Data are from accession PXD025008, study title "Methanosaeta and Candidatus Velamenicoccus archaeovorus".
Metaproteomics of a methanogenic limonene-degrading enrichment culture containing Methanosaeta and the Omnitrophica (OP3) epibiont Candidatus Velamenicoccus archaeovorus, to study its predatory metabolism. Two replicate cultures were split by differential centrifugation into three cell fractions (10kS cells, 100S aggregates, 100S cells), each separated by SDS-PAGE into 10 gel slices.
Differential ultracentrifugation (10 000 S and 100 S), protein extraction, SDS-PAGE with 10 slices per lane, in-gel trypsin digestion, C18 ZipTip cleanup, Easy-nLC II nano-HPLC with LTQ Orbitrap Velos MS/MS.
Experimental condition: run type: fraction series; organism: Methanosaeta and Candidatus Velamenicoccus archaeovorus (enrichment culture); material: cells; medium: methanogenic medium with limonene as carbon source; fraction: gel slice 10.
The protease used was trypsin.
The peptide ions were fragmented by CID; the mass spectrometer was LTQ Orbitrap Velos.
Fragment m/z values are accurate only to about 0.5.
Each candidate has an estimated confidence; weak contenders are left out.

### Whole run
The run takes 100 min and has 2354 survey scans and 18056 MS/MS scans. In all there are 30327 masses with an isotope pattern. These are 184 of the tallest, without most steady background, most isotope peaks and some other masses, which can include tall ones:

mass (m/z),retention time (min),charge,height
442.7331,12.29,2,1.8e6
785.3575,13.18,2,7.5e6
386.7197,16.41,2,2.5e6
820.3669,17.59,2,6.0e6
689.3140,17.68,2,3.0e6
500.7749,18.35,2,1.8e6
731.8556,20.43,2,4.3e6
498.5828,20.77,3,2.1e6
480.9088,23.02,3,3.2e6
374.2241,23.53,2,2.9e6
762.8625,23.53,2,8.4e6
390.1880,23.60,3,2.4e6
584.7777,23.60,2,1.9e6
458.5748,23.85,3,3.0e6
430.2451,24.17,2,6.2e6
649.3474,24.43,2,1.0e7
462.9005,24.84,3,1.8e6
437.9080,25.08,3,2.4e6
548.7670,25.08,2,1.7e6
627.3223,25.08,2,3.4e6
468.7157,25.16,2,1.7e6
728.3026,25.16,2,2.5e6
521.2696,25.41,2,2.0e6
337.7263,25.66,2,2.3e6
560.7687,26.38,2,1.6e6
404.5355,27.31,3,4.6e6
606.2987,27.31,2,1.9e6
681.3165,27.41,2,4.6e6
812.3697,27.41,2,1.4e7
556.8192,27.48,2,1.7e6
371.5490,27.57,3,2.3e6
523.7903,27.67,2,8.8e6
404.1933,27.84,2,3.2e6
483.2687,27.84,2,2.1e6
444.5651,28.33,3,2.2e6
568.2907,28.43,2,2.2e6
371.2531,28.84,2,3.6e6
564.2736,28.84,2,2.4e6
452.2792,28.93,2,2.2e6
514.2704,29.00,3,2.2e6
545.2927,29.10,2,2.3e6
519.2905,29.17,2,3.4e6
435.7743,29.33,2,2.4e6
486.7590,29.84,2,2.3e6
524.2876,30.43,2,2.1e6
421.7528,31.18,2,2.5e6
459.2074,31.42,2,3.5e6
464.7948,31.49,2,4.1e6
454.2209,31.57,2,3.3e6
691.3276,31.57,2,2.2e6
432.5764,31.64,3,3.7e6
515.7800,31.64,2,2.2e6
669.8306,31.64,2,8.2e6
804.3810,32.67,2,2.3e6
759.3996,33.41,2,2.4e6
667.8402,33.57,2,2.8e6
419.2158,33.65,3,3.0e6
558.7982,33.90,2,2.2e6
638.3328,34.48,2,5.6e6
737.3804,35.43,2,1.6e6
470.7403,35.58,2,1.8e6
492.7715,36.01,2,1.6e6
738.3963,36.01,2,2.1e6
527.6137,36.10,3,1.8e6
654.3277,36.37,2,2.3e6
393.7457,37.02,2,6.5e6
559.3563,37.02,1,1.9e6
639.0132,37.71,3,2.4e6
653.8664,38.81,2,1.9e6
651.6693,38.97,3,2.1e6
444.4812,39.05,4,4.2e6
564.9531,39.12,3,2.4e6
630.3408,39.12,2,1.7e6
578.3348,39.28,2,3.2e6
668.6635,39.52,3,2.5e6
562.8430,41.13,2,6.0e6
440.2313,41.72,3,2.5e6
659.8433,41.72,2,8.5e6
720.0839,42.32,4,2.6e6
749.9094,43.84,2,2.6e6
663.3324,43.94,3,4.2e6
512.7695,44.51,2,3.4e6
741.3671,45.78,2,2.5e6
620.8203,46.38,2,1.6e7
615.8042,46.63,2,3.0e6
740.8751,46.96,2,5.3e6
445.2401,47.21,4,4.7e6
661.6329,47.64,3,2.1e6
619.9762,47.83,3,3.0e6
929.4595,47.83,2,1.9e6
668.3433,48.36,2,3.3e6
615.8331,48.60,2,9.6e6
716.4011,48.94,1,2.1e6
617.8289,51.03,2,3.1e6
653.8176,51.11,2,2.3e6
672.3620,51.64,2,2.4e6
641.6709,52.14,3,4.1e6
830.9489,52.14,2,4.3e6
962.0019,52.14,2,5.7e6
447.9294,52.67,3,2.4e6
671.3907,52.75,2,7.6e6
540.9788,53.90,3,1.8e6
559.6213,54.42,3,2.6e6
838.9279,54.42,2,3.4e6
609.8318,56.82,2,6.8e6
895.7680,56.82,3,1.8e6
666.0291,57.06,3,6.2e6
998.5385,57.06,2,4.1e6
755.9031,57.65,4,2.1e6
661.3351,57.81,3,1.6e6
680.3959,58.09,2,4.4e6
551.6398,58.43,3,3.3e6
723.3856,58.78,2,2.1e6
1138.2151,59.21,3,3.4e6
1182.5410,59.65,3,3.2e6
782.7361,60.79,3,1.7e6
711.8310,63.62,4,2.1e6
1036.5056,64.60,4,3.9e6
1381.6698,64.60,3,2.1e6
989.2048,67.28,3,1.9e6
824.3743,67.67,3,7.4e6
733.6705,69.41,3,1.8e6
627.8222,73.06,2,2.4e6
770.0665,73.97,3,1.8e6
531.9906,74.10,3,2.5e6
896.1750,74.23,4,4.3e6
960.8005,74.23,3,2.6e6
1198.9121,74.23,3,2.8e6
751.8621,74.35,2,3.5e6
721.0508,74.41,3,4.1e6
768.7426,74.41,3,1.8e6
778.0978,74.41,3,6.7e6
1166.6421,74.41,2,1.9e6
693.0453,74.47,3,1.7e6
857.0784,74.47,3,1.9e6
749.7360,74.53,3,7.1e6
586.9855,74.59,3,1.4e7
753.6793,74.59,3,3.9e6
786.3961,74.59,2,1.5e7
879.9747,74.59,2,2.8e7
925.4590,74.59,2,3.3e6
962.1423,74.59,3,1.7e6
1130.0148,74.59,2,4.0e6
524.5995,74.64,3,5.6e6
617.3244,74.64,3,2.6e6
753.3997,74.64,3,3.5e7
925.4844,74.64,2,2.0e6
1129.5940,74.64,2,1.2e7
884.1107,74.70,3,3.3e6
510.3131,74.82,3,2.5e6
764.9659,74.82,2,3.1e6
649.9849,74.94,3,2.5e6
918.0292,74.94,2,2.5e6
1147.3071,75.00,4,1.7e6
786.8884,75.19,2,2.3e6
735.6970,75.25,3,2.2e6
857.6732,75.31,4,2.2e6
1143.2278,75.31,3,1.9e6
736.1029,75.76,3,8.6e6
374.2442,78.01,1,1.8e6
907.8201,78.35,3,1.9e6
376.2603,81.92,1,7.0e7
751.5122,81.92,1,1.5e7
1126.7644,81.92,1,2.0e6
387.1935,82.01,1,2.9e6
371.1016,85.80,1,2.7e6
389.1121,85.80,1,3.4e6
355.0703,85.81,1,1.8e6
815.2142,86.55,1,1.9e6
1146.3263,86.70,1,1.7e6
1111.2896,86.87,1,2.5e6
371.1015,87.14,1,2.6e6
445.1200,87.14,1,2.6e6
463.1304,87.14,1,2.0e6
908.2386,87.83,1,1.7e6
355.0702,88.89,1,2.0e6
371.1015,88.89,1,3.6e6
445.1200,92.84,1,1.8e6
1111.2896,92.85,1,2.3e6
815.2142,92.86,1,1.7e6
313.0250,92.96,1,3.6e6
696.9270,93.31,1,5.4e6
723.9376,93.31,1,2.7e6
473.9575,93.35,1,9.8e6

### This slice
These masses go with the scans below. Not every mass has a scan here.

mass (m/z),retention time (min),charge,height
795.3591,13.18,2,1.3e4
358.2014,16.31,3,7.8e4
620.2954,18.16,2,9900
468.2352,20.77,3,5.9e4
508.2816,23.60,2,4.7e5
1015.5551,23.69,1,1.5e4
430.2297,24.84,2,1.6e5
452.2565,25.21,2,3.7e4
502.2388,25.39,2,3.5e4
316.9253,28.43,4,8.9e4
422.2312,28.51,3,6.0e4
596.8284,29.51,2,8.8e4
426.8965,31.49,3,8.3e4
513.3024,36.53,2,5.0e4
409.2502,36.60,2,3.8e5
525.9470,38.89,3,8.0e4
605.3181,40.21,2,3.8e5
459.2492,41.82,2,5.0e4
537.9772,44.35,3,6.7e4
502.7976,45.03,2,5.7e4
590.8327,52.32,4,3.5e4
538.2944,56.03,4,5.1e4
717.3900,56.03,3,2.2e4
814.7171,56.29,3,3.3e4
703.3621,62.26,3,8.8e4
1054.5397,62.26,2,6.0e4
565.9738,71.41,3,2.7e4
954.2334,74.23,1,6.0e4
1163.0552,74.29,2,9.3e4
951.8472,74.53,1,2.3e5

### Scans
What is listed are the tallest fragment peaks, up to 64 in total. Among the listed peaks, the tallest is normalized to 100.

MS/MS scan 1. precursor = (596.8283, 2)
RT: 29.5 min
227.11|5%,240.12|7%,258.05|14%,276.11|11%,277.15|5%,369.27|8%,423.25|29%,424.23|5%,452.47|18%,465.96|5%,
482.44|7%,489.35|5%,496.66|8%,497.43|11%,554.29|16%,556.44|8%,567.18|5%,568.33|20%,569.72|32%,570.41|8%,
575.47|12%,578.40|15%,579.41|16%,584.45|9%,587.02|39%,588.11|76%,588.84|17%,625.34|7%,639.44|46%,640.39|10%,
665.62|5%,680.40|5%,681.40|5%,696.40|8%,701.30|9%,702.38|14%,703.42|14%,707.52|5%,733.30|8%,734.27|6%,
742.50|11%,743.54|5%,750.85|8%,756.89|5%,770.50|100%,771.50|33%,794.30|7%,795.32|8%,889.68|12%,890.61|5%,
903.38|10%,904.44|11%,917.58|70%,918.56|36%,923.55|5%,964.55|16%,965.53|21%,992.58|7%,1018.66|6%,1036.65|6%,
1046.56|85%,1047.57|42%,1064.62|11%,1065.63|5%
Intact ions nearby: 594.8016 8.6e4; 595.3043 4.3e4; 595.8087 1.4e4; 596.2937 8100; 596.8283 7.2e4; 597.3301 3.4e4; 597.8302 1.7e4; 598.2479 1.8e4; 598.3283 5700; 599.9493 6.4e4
Sequences that fit:
#1 RIVQAAMFEK 99%
Interpreted peaks: y2 (276.11); b3 (369.27); y3 (423.25); y3 isotope (424.23); b4 (497.43); y4 (554.29); b5 (568.33); precursor-H2O^2+ (588.11); y5 (625.34); b6 (639.44); b6 isotope (640.39); y6 (696.40); a7 (742.50); b7 (770.50); b7 isotope (771.50); b8 (917.58); b8 isotope (918.56); y8 (923.55); y9 (1036.65); b9 (1046.56); b9 isotope (1047.57)

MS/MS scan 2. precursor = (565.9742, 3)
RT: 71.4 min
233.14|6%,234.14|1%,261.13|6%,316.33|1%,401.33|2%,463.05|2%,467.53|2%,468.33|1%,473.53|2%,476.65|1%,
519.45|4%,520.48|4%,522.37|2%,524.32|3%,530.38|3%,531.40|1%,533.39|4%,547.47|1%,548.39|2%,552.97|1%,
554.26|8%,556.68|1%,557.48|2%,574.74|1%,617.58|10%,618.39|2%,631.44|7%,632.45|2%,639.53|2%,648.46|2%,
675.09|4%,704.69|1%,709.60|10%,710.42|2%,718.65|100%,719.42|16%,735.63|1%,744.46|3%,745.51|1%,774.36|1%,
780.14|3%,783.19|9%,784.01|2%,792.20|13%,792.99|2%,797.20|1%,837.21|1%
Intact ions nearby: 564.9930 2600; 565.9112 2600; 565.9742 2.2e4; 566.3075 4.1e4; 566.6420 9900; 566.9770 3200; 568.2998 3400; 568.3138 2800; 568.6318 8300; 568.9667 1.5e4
Sequences that fit:
#1 LFSDERGFLTELIR 99%
Interpreted peaks: a2 (233.14); b2 (261.13); y3 (401.33); b9-H2O^2+ (524.32); y4 (530.38); y4 isotope (531.40); b9^2+ (533.39); y10^2+ (617.58); y5 (631.44); y5 isotope (632.45); b11^2+ (648.46); y11^2+ (675.09); y12-H2O^2+ (709.60); y12^2+ (718.65); y6 (744.46); y6 isotope (745.51); y13-H2O^2+ (783.19); y13^2+ (792.20)

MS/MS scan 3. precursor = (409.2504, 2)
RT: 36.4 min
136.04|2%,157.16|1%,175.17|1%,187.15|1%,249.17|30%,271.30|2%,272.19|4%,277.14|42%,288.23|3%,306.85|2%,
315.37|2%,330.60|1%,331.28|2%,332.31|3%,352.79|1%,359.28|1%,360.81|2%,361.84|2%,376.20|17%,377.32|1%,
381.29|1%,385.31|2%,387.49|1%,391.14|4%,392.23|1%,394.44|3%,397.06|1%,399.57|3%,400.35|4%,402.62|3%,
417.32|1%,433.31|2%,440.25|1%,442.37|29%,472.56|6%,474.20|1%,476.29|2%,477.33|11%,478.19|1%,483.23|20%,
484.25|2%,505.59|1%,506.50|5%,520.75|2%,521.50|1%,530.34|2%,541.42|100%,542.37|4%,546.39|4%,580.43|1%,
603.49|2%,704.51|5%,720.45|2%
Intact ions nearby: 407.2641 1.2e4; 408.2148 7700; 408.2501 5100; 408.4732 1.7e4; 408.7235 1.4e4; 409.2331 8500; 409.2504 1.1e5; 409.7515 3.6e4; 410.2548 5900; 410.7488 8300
Sequences that fit:
#1 IYVGIPR 99%
Interpreted peaks: imm(Y) (136.04); a2 (249.17); y2 (272.19); b2 (277.14); b3 (376.20); b3 isotope (377.32); y3 (385.31); precursor-H2O^2+ (400.35); b4 (433.31); y4 (442.37); y5 (541.42); y5 isotope (542.37); b5 (546.39); y6 (704.51)

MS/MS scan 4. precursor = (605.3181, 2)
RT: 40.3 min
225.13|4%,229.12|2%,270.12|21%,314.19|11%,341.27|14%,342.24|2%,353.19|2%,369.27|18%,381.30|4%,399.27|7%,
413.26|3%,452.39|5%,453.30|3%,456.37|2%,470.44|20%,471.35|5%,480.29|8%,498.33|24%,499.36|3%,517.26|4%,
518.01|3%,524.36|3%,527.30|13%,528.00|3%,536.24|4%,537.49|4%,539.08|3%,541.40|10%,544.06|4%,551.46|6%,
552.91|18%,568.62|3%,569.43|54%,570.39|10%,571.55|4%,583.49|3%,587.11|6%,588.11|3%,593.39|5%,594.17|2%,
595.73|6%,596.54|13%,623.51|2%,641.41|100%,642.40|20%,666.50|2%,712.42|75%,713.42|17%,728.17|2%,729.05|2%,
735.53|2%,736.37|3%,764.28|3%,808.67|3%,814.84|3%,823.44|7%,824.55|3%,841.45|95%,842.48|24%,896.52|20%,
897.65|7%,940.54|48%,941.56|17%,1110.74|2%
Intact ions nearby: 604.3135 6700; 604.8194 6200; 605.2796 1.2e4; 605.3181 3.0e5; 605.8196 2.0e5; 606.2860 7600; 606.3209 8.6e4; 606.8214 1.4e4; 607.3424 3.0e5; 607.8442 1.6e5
Sequences that fit:
#1 RIVQ(deam)AAM(ox)FEK 99%
Interpreted peaks: b2 (270.12); a3 (341.27); b3 (369.27); a4 (470.44); b4-H2O (480.29); b4 (498.33); b4 isotope (499.36); y9^2+ (527.30); a5 (541.40); b5-H2O (551.46); b5 (569.43); precursor-H2O^2+ (596.54); y5 (641.41); y5 isotope (642.40); y6 (712.42); y6 isotope (713.42); y7-H2O (823.44); y7-H2O isotope (824.55); y7 (841.45); y7 isotope (842.48); y8 (940.54); y8 isotope (941.56)

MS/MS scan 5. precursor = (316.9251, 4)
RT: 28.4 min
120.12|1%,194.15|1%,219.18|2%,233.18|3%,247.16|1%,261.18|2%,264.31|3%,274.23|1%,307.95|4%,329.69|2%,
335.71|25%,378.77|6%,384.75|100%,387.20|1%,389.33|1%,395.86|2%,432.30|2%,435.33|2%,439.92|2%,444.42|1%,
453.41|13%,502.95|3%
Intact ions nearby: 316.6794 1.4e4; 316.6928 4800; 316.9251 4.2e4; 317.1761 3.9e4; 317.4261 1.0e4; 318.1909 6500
Sequences that fit:
#1 IFVDHEHLVR 99%
Interpreted peaks: a2 (233.18); y6^3+ (264.31); y8^3+ (335.71); y9^3+ (384.75); y6^2+ (395.86); y7^2+ (453.41); y8^2+ (502.95)

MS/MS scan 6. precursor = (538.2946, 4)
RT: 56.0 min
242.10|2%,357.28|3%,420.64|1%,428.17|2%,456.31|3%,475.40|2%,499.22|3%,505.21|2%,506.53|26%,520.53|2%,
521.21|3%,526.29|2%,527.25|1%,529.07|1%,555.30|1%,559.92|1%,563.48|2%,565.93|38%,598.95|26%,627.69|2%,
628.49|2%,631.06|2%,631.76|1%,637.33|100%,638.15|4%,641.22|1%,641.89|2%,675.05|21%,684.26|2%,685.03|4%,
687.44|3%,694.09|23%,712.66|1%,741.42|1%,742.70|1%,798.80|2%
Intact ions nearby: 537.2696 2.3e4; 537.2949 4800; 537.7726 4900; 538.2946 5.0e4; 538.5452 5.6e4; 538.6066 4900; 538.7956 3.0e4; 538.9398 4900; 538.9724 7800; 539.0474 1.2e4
Sequences that fit:
#1 AGIDVVTAGLKDGLVEGSHGVR 99%
Interpreted peaks: b4 (357.28); b5 (456.31); y14^3+ (475.40); y15^3+ (499.22); y17^3+ (565.93); y18^3+ (598.95); y12^2+ (627.69); y19^3+ (637.33); y20^3+ or y13-H2O^2+ (675.05); y13^2+ (684.26); y21^3+ (694.09)

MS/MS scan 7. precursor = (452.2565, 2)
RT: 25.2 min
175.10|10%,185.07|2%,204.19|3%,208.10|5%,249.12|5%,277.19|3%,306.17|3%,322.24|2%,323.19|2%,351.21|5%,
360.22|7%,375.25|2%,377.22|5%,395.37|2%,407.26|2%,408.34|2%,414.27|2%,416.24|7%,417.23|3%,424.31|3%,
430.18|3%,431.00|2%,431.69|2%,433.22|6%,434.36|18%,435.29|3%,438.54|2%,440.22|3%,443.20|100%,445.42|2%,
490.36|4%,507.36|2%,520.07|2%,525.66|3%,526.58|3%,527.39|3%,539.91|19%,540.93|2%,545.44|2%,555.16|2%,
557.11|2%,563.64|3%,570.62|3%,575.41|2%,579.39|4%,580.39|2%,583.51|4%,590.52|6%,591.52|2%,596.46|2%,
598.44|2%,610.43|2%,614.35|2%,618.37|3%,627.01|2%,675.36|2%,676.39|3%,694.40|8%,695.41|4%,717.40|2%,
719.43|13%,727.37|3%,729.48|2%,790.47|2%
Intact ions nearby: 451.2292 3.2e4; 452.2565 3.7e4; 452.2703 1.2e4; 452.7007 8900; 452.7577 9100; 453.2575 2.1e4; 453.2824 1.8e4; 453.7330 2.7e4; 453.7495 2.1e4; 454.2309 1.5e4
Sequences that fit:
#1 LATQIAMR 99%
Interpreted peaks: y1 (175.10); b2 (185.07); y2 (306.17); y3 (377.22); b4 (414.27); precursor-H2O^2+ (443.20); y4 (490.36); b5 (527.39); y5 (618.37); y6 (719.43); b7 (729.48)

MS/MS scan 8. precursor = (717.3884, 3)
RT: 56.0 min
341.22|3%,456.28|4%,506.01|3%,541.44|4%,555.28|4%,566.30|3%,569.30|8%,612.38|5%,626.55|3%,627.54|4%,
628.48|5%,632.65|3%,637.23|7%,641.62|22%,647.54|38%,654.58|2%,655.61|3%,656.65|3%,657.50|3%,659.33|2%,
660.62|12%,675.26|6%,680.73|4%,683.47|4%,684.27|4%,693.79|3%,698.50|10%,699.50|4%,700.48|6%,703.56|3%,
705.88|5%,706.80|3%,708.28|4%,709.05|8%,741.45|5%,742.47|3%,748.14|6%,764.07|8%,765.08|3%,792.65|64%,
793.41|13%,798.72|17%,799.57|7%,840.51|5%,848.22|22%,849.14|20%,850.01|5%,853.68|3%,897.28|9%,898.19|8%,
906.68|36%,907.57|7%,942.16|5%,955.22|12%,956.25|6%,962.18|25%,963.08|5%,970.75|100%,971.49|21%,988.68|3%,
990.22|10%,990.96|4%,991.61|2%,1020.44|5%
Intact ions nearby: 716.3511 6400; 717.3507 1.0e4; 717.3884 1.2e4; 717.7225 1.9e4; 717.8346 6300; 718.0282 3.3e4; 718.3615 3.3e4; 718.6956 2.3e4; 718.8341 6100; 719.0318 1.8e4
Sequences that fit:
#1 AGIDVVTAGLKDGLVEGSHGVR 99%
Interpreted peaks: b5 (456.28); y6 (612.38); y7 (741.45); y7 isotope (742.47); y16^2+ or b17^2+ (798.72); y8 (840.51); y17^2+ (848.22); b10 or y18^2+ (897.28); y19^2+ (955.22)

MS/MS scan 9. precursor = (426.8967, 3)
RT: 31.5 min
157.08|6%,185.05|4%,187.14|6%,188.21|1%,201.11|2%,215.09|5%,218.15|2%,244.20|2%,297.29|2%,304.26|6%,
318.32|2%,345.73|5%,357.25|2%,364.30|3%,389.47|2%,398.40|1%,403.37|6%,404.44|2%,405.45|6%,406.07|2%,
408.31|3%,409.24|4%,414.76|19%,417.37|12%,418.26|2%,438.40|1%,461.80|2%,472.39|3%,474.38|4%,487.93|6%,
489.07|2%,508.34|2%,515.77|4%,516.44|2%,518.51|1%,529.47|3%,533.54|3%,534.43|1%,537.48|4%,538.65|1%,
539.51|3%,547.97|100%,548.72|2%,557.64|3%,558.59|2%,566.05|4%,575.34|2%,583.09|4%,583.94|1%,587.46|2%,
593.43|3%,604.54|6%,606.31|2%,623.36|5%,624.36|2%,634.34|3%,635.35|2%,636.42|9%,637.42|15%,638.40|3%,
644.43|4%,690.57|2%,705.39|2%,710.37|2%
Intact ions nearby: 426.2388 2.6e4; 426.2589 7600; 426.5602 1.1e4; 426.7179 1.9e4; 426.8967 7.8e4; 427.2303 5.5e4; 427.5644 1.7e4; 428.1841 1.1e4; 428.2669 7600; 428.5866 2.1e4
Sequences that fit:
#1 AILGAYDSMLPK 85%
Interpreted peaks: b2 (185.05); y6^2+ (345.73); y3 (357.25); b5-H2O (408.31); y10^2+ (547.97); y5 (575.34)

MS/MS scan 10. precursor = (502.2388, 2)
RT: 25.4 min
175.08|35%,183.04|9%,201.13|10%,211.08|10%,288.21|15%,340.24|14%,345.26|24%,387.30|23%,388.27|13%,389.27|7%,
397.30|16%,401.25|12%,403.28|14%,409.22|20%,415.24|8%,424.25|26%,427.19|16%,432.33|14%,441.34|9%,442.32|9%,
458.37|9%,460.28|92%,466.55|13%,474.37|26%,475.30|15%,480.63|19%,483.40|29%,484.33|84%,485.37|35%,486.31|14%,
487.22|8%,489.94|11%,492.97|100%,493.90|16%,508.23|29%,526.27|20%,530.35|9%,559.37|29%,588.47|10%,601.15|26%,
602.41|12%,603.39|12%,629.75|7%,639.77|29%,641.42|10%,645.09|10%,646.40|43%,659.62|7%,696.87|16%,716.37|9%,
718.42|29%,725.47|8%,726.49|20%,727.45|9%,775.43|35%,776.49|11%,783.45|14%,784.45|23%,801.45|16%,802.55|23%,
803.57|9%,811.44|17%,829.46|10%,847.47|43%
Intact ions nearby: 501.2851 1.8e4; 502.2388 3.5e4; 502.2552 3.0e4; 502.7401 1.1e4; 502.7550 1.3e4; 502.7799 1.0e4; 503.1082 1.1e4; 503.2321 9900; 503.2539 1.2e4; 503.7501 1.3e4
Sequences that fit:
#1 GVEDEADIR 99%
Interpreted peaks: y1 (175.08); y2 (288.21); b4 (401.25); y3 (403.28); y7-H2O^2+ (415.24); y7^2+ (424.25); y4 (474.37); precursor-H2O^2+ (492.97); b5 (530.35); y5 (603.39); b7 (716.37); y6 (718.42); b8-H2O (811.44); b8 (829.46); y7 (847.47)

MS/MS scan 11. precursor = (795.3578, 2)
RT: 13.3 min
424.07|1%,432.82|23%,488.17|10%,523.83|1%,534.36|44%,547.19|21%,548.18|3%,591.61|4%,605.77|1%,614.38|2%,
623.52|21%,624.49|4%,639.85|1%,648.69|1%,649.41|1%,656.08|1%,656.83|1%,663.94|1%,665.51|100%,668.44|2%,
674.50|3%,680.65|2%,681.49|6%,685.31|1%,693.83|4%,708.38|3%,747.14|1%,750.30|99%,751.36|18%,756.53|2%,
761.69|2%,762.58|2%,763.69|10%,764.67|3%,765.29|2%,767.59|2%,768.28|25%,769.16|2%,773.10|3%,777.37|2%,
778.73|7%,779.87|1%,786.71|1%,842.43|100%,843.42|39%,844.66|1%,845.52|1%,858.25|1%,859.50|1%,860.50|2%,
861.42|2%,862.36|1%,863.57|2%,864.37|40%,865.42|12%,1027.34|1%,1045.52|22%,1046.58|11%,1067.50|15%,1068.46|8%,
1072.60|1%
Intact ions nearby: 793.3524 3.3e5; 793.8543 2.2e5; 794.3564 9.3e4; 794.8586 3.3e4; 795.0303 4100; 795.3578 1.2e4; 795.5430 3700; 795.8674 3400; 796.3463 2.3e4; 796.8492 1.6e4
Sequences that fit: unassigned

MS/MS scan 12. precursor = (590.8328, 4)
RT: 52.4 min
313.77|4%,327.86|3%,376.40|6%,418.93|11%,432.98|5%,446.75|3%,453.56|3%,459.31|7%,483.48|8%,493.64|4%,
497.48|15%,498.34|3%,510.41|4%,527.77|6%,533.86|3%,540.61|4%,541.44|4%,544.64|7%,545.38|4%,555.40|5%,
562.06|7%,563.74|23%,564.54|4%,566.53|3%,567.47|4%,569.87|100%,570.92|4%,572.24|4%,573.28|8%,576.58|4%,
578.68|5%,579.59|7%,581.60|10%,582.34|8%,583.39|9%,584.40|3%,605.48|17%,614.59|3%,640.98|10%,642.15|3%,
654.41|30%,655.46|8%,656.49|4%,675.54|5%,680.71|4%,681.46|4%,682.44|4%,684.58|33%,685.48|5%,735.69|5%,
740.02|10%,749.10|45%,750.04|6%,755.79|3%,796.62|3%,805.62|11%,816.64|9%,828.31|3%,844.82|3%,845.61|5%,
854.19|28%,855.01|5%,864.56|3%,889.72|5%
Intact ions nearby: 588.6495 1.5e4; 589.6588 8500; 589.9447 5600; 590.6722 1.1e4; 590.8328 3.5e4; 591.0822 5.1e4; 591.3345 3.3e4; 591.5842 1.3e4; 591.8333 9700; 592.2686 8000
Sequences that fit:
#1 LKEIVAPLESASETGLVIHPEK 99%
Interpreted peaks: b9^2+ or y9^2+ (497.48); y4 (510.41); y16^3+ (569.87); b5 (583.39); b5 isotope (584.40); y11^2+ (605.48); y12^2+ (640.98); b6 (654.41); b6 isotope (655.46); y13^2+ or b13^2+ (684.58); y14-H2O^2+ (740.02); y14^2+ (749.10); y15^2+ (805.62); y16^2+ (854.19); b8 (864.56)

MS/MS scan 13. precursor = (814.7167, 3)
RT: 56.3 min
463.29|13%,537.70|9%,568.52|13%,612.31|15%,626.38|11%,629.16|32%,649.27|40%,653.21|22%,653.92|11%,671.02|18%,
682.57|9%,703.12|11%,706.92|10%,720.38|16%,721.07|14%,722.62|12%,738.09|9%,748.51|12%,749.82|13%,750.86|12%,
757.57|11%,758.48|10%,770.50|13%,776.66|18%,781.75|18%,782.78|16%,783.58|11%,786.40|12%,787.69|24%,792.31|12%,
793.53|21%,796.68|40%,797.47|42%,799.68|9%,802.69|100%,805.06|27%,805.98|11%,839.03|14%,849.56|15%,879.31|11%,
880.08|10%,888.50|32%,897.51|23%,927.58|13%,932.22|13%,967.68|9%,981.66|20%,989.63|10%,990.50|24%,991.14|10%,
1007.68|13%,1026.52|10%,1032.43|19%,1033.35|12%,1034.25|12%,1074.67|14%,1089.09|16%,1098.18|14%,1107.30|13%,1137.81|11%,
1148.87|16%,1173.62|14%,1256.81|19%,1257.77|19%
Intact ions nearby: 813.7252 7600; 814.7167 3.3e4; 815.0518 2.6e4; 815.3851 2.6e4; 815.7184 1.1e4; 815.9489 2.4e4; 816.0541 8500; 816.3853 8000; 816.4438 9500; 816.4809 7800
Sequences that fit:
#1 AENAGHYIAFVDM(ox)GTTVWSQTK 99%
Interpreted peaks: y4 (463.29); b10^2+ (537.70); y5 (649.27); y6 (748.51); b15^2+ (797.47); y7 (849.56); b17-H2O^2+ (888.50); b17^2+ (897.51); b9 (927.58); y16^2+ (932.22); b18^2+ or y9-NH3 (990.50); y9 (1007.68); b10 (1074.67); b20^2+ (1098.18); b21^2+ (1148.87); b11 (1173.62)

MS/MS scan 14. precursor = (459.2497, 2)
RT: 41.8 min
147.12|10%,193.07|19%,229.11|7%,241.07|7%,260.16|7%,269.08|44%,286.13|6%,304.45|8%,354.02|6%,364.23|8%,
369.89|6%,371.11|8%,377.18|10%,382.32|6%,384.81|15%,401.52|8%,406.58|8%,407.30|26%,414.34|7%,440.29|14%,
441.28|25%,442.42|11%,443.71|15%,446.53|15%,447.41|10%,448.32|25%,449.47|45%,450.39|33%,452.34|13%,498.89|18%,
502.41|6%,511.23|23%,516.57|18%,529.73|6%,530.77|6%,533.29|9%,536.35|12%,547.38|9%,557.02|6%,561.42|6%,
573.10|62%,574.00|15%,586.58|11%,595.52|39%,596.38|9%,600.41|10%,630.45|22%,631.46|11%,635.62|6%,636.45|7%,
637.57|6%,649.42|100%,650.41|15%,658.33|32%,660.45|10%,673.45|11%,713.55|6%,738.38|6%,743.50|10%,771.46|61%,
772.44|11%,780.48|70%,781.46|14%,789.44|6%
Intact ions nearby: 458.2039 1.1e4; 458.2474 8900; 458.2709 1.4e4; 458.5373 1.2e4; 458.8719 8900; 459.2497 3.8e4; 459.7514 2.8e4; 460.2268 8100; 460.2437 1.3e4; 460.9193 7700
Sequences that fit:
#1 HMLEFLK 99%
Interpreted peaks: y1 (147.12); a2 (241.07); y2 (260.16); b2 (269.08); b3-H2O (364.23); y3 (407.30); b4 (511.23); y4 (536.35); y5 (649.42); y5 isotope (650.41); b5 (658.33); b6 (771.46); b6 isotope (772.44); y6 (780.48); y6 isotope (781.46)

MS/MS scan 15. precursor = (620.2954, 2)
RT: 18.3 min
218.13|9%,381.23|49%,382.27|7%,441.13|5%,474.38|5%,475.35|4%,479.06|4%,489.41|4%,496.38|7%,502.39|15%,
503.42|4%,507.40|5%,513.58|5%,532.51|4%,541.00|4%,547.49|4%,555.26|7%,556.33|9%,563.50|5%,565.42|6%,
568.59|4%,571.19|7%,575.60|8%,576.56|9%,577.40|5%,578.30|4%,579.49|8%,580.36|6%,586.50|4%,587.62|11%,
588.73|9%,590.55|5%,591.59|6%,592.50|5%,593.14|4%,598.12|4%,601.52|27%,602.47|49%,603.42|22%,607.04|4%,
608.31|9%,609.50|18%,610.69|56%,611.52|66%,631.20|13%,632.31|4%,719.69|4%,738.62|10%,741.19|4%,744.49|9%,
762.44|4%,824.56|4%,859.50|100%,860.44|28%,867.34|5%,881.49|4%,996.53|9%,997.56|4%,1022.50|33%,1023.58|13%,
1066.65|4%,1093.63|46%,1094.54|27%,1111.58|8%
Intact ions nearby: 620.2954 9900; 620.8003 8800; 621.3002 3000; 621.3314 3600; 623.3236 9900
Sequences that fit:
#1 SREEEIDYAK 99%
Interpreted peaks: y2 (218.13); y3 (381.23); y3 isotope (382.27); a4 (474.38); y4 (496.38); b4 (502.39); b4 isotope (503.42); y5 (609.50); precursor-H2O^2+ (611.52); b5 (631.20); b5 isotope (632.31); y6 (738.62); b6 (744.49); b7 (859.50); b7 isotope (860.44); y8 (996.53); y8 isotope (997.56); b8 (1022.50); b8 isotope (1023.58); b9 (1093.63); b9 isotope (1094.54)

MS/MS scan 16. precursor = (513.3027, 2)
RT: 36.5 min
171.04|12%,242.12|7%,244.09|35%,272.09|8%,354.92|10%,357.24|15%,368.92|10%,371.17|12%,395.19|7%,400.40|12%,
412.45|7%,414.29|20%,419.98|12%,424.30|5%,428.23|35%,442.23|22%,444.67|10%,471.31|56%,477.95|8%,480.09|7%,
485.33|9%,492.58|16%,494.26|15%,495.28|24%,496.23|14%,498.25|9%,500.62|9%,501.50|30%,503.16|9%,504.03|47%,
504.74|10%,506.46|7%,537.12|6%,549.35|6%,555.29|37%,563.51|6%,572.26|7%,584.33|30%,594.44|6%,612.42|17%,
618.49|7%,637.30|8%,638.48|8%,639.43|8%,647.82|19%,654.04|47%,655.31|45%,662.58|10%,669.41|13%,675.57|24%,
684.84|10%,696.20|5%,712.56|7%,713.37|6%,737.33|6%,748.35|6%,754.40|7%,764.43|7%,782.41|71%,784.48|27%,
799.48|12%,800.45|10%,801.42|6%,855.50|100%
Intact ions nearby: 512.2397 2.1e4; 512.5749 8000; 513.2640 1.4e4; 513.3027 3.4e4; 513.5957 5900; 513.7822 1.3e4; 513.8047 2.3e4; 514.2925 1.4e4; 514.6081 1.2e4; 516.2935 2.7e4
Sequences that fit:
#1 AVAEALGGLPK 99%
Interpreted peaks: b2 (171.04); b3 (242.12); y2 (244.09); y3 (357.24); b4 (371.17); y4 (414.29); b5-H2O (424.30); y9^2+ (428.23); b5 (442.23); y5 (471.31); y10^2+ (477.95); precursor-H2O^2+ (504.03); b6 (555.29); y6 (584.33); b7-H2O (594.44); b7 (612.42); y7 (655.31); b8 (669.41); a9 (754.40); b9-H2O (764.43); b9 (782.41); y8 (784.48); y9 (855.50)

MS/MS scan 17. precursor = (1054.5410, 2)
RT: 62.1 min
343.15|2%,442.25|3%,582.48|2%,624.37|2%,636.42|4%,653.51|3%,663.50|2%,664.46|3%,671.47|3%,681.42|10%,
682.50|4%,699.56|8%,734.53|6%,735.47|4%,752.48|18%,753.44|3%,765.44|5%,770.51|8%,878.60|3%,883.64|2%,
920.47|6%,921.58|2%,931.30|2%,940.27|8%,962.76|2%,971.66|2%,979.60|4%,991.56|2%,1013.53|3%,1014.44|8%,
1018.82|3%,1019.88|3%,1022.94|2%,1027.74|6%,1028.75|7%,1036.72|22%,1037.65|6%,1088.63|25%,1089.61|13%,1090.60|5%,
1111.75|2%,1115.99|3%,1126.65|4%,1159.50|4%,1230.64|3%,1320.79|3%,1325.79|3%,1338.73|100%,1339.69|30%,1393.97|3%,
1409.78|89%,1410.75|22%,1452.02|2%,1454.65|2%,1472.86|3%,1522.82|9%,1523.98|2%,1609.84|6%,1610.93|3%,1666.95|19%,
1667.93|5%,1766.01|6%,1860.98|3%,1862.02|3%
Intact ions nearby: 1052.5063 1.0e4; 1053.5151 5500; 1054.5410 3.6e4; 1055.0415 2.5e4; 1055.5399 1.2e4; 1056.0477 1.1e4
Sequences that fit:
#1 TQLVGSIAPDFTLETTADTK 99%
Interpreted peaks: b3 (343.15); b4 (442.25); y6 (636.42); a7 (671.47); b7-H2O (681.42); b7 (699.56); b8-H2O (752.48); y7 (765.44); b8 (770.51); y8 (878.60); y17^2+ (883.64); y18^2+ (940.27); y9 (979.60); b11-H2O (1111.75); y10 (1126.65); b12 (1230.64); y12-H2O (1320.79); b13-H2O (1325.79); y12 (1338.73); y12 isotope (1339.69); y13 (1409.78); y13 isotope (1410.75); b14 (1472.86); y14 (1522.82); y14 isotope (1523.98); y15 (1609.84); y15 isotope (1610.93); y16 (1666.95); y16 isotope (1667.93); y17 (1766.01); b18 (1860.98)

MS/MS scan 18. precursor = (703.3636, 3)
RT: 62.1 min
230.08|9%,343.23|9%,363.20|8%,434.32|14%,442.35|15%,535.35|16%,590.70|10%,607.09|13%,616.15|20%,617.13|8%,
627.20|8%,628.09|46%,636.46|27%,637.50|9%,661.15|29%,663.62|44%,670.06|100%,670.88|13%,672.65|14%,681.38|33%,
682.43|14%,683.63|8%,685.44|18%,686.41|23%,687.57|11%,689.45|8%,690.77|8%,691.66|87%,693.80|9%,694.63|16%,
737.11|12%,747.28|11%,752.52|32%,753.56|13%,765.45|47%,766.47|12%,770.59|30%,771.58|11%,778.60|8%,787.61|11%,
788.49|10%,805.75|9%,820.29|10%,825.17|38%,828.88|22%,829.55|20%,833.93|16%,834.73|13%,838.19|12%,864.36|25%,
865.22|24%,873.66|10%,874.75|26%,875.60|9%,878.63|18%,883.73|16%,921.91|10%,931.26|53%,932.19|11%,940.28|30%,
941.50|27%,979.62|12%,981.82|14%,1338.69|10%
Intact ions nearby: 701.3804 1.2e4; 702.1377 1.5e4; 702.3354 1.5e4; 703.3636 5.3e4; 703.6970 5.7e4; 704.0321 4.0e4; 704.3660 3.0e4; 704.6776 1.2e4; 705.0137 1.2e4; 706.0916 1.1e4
The same neutral mass as scan 17, at another charge and at about the same time. Shared peaks include that scan's b8, y6, y7, y8, y9, y12, y17^2+ and y18^2+.
Sequences that fit:
#1 TQLVGSIAPDFTLETTADTK 99%
Interpreted peaks: b3 (343.23); y3 (363.20); y4 (434.32); b4 (442.35); y5 (535.35); b12-H2O^2+ (607.09); b12^2+ (616.15); y6 (636.46); y6 isotope (637.50); b13-H2O^2+ (663.62); y12^2+ (670.06); b13^2+ (672.65); b14^2+ (737.11); b8-H2O (752.52); y7 (765.45); y7 isotope (766.47); b8 (770.59); b8 isotope (771.58); b15-H2O^2+ (778.60); b15^2+ (787.61); y15^2+ (805.75); y16-H2O^2+ (825.17); y16^2+ (833.93); b16^2+ (838.19); b17^2+ (873.66); y17-H2O^2+ (874.75); y8 (878.63); y17^2+ (883.73); b18^2+ (931.26); y18^2+ (940.28); y9 (979.62); b19^2+ (981.82); y12 (1338.69)

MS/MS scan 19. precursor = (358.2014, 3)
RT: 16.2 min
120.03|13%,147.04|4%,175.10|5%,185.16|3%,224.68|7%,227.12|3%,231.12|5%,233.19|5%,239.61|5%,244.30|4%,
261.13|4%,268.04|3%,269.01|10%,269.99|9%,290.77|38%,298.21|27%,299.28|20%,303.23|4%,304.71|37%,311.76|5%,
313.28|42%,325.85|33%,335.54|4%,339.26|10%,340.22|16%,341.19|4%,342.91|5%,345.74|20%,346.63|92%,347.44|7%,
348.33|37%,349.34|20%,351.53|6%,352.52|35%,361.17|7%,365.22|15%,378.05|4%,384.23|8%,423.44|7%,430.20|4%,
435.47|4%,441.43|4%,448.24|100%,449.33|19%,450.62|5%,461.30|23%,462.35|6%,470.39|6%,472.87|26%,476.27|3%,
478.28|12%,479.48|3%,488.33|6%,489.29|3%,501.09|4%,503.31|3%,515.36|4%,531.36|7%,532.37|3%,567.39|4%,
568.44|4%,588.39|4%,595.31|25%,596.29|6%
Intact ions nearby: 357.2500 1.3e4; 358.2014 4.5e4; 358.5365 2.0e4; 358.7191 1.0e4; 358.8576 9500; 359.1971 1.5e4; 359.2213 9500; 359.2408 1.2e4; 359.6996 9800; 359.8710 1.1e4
Sequences that fit:
#1 KVHIFSGER 99%
Interpreted peaks: imm(F) (120.03); y1 (175.10); y5^2+ (298.21); b5^2+ (313.28); y6-H2O^2+ (345.74); precursor-H2O^3+ (352.52); y3 (361.17); b3 (365.22); y4 (448.24); y4 isotope (449.33); y8^2+ (472.87); b4 (478.28); y5 (595.31); y5 isotope (596.29)

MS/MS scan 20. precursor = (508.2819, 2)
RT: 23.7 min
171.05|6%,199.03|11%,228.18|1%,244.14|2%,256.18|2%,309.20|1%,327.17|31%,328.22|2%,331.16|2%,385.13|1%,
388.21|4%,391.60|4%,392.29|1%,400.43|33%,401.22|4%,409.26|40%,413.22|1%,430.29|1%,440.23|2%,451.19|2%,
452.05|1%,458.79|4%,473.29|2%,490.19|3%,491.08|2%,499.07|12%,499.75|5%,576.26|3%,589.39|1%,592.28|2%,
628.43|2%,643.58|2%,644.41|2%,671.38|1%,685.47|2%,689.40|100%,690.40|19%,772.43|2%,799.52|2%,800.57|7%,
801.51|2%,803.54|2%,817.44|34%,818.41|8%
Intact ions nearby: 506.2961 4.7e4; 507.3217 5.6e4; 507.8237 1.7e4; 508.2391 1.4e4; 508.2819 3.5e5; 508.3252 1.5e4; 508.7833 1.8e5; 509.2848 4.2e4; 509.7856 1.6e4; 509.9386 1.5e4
Sequences that fit:
#1 VVQPGFGSPK 99%
Interpreted peaks: a2 (171.05); b2 (199.03); y2 (244.14); b3 (327.17); y3 (331.16); y4 (388.21); y8-H2O^2+ (400.43); y8^2+ (409.26); y9^2+ (458.79); precursor-H2O^2+ (499.07); b6 (628.43); y7 (689.40); y7 isotope (690.40); b8 (772.43); y8-H2O (799.52); y8 (817.44); y8 isotope (818.41)

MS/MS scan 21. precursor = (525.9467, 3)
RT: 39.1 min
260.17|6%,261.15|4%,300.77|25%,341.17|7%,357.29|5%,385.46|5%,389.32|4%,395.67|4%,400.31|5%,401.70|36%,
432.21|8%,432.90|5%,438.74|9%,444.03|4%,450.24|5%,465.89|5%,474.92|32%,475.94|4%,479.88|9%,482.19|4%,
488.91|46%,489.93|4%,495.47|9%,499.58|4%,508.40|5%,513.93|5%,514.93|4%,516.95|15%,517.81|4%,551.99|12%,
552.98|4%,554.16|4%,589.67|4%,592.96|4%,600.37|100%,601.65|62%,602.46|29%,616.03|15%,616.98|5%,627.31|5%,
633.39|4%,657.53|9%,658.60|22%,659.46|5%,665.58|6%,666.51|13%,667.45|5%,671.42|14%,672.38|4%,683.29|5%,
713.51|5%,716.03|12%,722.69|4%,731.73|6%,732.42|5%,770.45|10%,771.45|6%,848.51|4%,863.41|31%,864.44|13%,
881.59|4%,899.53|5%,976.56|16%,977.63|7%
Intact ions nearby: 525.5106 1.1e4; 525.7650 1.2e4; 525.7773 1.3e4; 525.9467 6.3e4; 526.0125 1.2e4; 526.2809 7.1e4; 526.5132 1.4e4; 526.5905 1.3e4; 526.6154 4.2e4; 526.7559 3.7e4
Sequences that fit:
#1 LFKSEEEIPQDLK 99%
Interpreted peaks: y2 (260.17); y5^2+ (300.77); b3 (389.32); b7^2+ (432.21); b8-H2O^2+ (479.88); b8^2+ (488.91); y5 (600.37); b10^2+ (601.65); y11^2+ (658.60); y6 (713.51); b7 (863.41); b7 isotope (864.44); b8 (976.56); b8 isotope (977.63)

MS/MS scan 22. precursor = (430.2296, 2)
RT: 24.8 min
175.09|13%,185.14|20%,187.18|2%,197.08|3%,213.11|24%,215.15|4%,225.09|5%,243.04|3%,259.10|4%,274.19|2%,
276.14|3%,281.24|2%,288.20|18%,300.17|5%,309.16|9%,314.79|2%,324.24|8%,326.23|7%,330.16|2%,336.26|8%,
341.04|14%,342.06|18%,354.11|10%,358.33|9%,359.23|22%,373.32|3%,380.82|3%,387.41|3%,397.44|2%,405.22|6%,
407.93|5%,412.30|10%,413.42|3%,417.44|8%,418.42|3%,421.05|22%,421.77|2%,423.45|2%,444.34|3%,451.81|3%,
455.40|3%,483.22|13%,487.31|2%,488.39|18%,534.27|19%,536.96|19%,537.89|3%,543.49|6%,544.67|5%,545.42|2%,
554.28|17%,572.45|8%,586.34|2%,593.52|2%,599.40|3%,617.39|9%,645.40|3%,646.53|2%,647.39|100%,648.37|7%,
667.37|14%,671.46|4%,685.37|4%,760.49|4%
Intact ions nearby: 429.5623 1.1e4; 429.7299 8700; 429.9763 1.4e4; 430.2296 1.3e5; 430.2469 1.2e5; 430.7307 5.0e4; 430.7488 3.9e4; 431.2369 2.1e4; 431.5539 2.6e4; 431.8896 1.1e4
Sequences that fit:
#1 ELEEALR 80%
Interpreted peaks: y1 (175.09); a2 (215.15); b2-H2O (225.09); y2 (288.20); y5^2+ (309.16); b3-H2O (354.11); y3 (359.23); precursor-H2O^2+ (421.05); b4-H2O (483.22); y4 (488.39); b5-H2O (554.28); y5-H2O (599.40); y5 (617.39); b6-H2O (667.37); b6 (685.37)

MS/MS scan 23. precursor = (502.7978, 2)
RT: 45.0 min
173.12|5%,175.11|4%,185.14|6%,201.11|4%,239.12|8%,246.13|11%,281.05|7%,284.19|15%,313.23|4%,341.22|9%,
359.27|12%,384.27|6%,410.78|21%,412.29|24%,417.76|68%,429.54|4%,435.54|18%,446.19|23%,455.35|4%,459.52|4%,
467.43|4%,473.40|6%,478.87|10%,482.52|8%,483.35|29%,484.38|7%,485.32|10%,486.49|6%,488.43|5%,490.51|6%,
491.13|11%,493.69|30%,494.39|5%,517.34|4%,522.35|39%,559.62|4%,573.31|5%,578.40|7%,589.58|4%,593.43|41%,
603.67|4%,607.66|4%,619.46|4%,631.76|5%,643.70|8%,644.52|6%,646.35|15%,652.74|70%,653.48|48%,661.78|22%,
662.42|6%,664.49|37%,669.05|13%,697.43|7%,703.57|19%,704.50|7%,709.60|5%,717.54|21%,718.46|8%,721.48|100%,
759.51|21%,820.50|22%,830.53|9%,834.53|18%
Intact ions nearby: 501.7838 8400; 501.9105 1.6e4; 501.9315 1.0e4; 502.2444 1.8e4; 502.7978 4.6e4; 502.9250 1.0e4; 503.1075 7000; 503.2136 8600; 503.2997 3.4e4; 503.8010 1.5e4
Sequences that fit:
#1 GLIGAAYLAR 99%
Interpreted peaks: y1 (175.11); y2 (246.13); b3 (284.19); a4 (313.23); b4 (341.22); y3 (359.27); a5 (384.27); b5 (412.29); y8^2+ (417.76); a6 (455.35); b6 (483.35); b6 isotope (484.38); precursor-H2O^2+ (493.69); y4 (522.35); y5 (593.43); b7 (646.35); y6 (664.49); y7 (721.48); b8 (759.51); b9 (830.53); y8 (834.53)

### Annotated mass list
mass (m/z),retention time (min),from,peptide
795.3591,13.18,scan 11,unassigned
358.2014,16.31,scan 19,KVHIFSGER
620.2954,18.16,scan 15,SREEEIDYAK
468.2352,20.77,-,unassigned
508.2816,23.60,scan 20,VVQPGFGSPK
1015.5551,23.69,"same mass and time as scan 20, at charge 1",VVQPGFGSPK
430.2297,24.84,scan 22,ELEEALR (uncertain)
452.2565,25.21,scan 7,LATQIAMR
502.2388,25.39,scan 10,GVEDEADIR
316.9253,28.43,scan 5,IFVDHEHLVR
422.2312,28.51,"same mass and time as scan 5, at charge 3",IFVDHEHLVR
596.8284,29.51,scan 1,RIVQAAMFEK
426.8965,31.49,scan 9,AILGAYDSMLPK
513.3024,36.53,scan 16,AVAEALGGLPK
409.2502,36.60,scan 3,IYVGIPR
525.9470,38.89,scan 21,LFKSEEEIPQDLK
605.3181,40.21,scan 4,RIVQ(deam)AAM(ox)FEK
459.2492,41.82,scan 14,HMLEFLK
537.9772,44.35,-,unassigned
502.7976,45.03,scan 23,GLIGAAYLAR
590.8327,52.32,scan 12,LKEIVAPLESASETGLVIHPEK
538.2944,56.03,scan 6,AGIDVVTAGLKDGLVEGSHGVR
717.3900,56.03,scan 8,AGIDVVTAGLKDGLVEGSHGVR
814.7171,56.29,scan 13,AENAGHYIAFVDM(ox)GTTVWSQTK
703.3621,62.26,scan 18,TQLVGSIAPDFTLETTADTK
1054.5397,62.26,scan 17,TQLVGSIAPDFTLETTADTK
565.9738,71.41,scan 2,LFSDERGFLTELIR
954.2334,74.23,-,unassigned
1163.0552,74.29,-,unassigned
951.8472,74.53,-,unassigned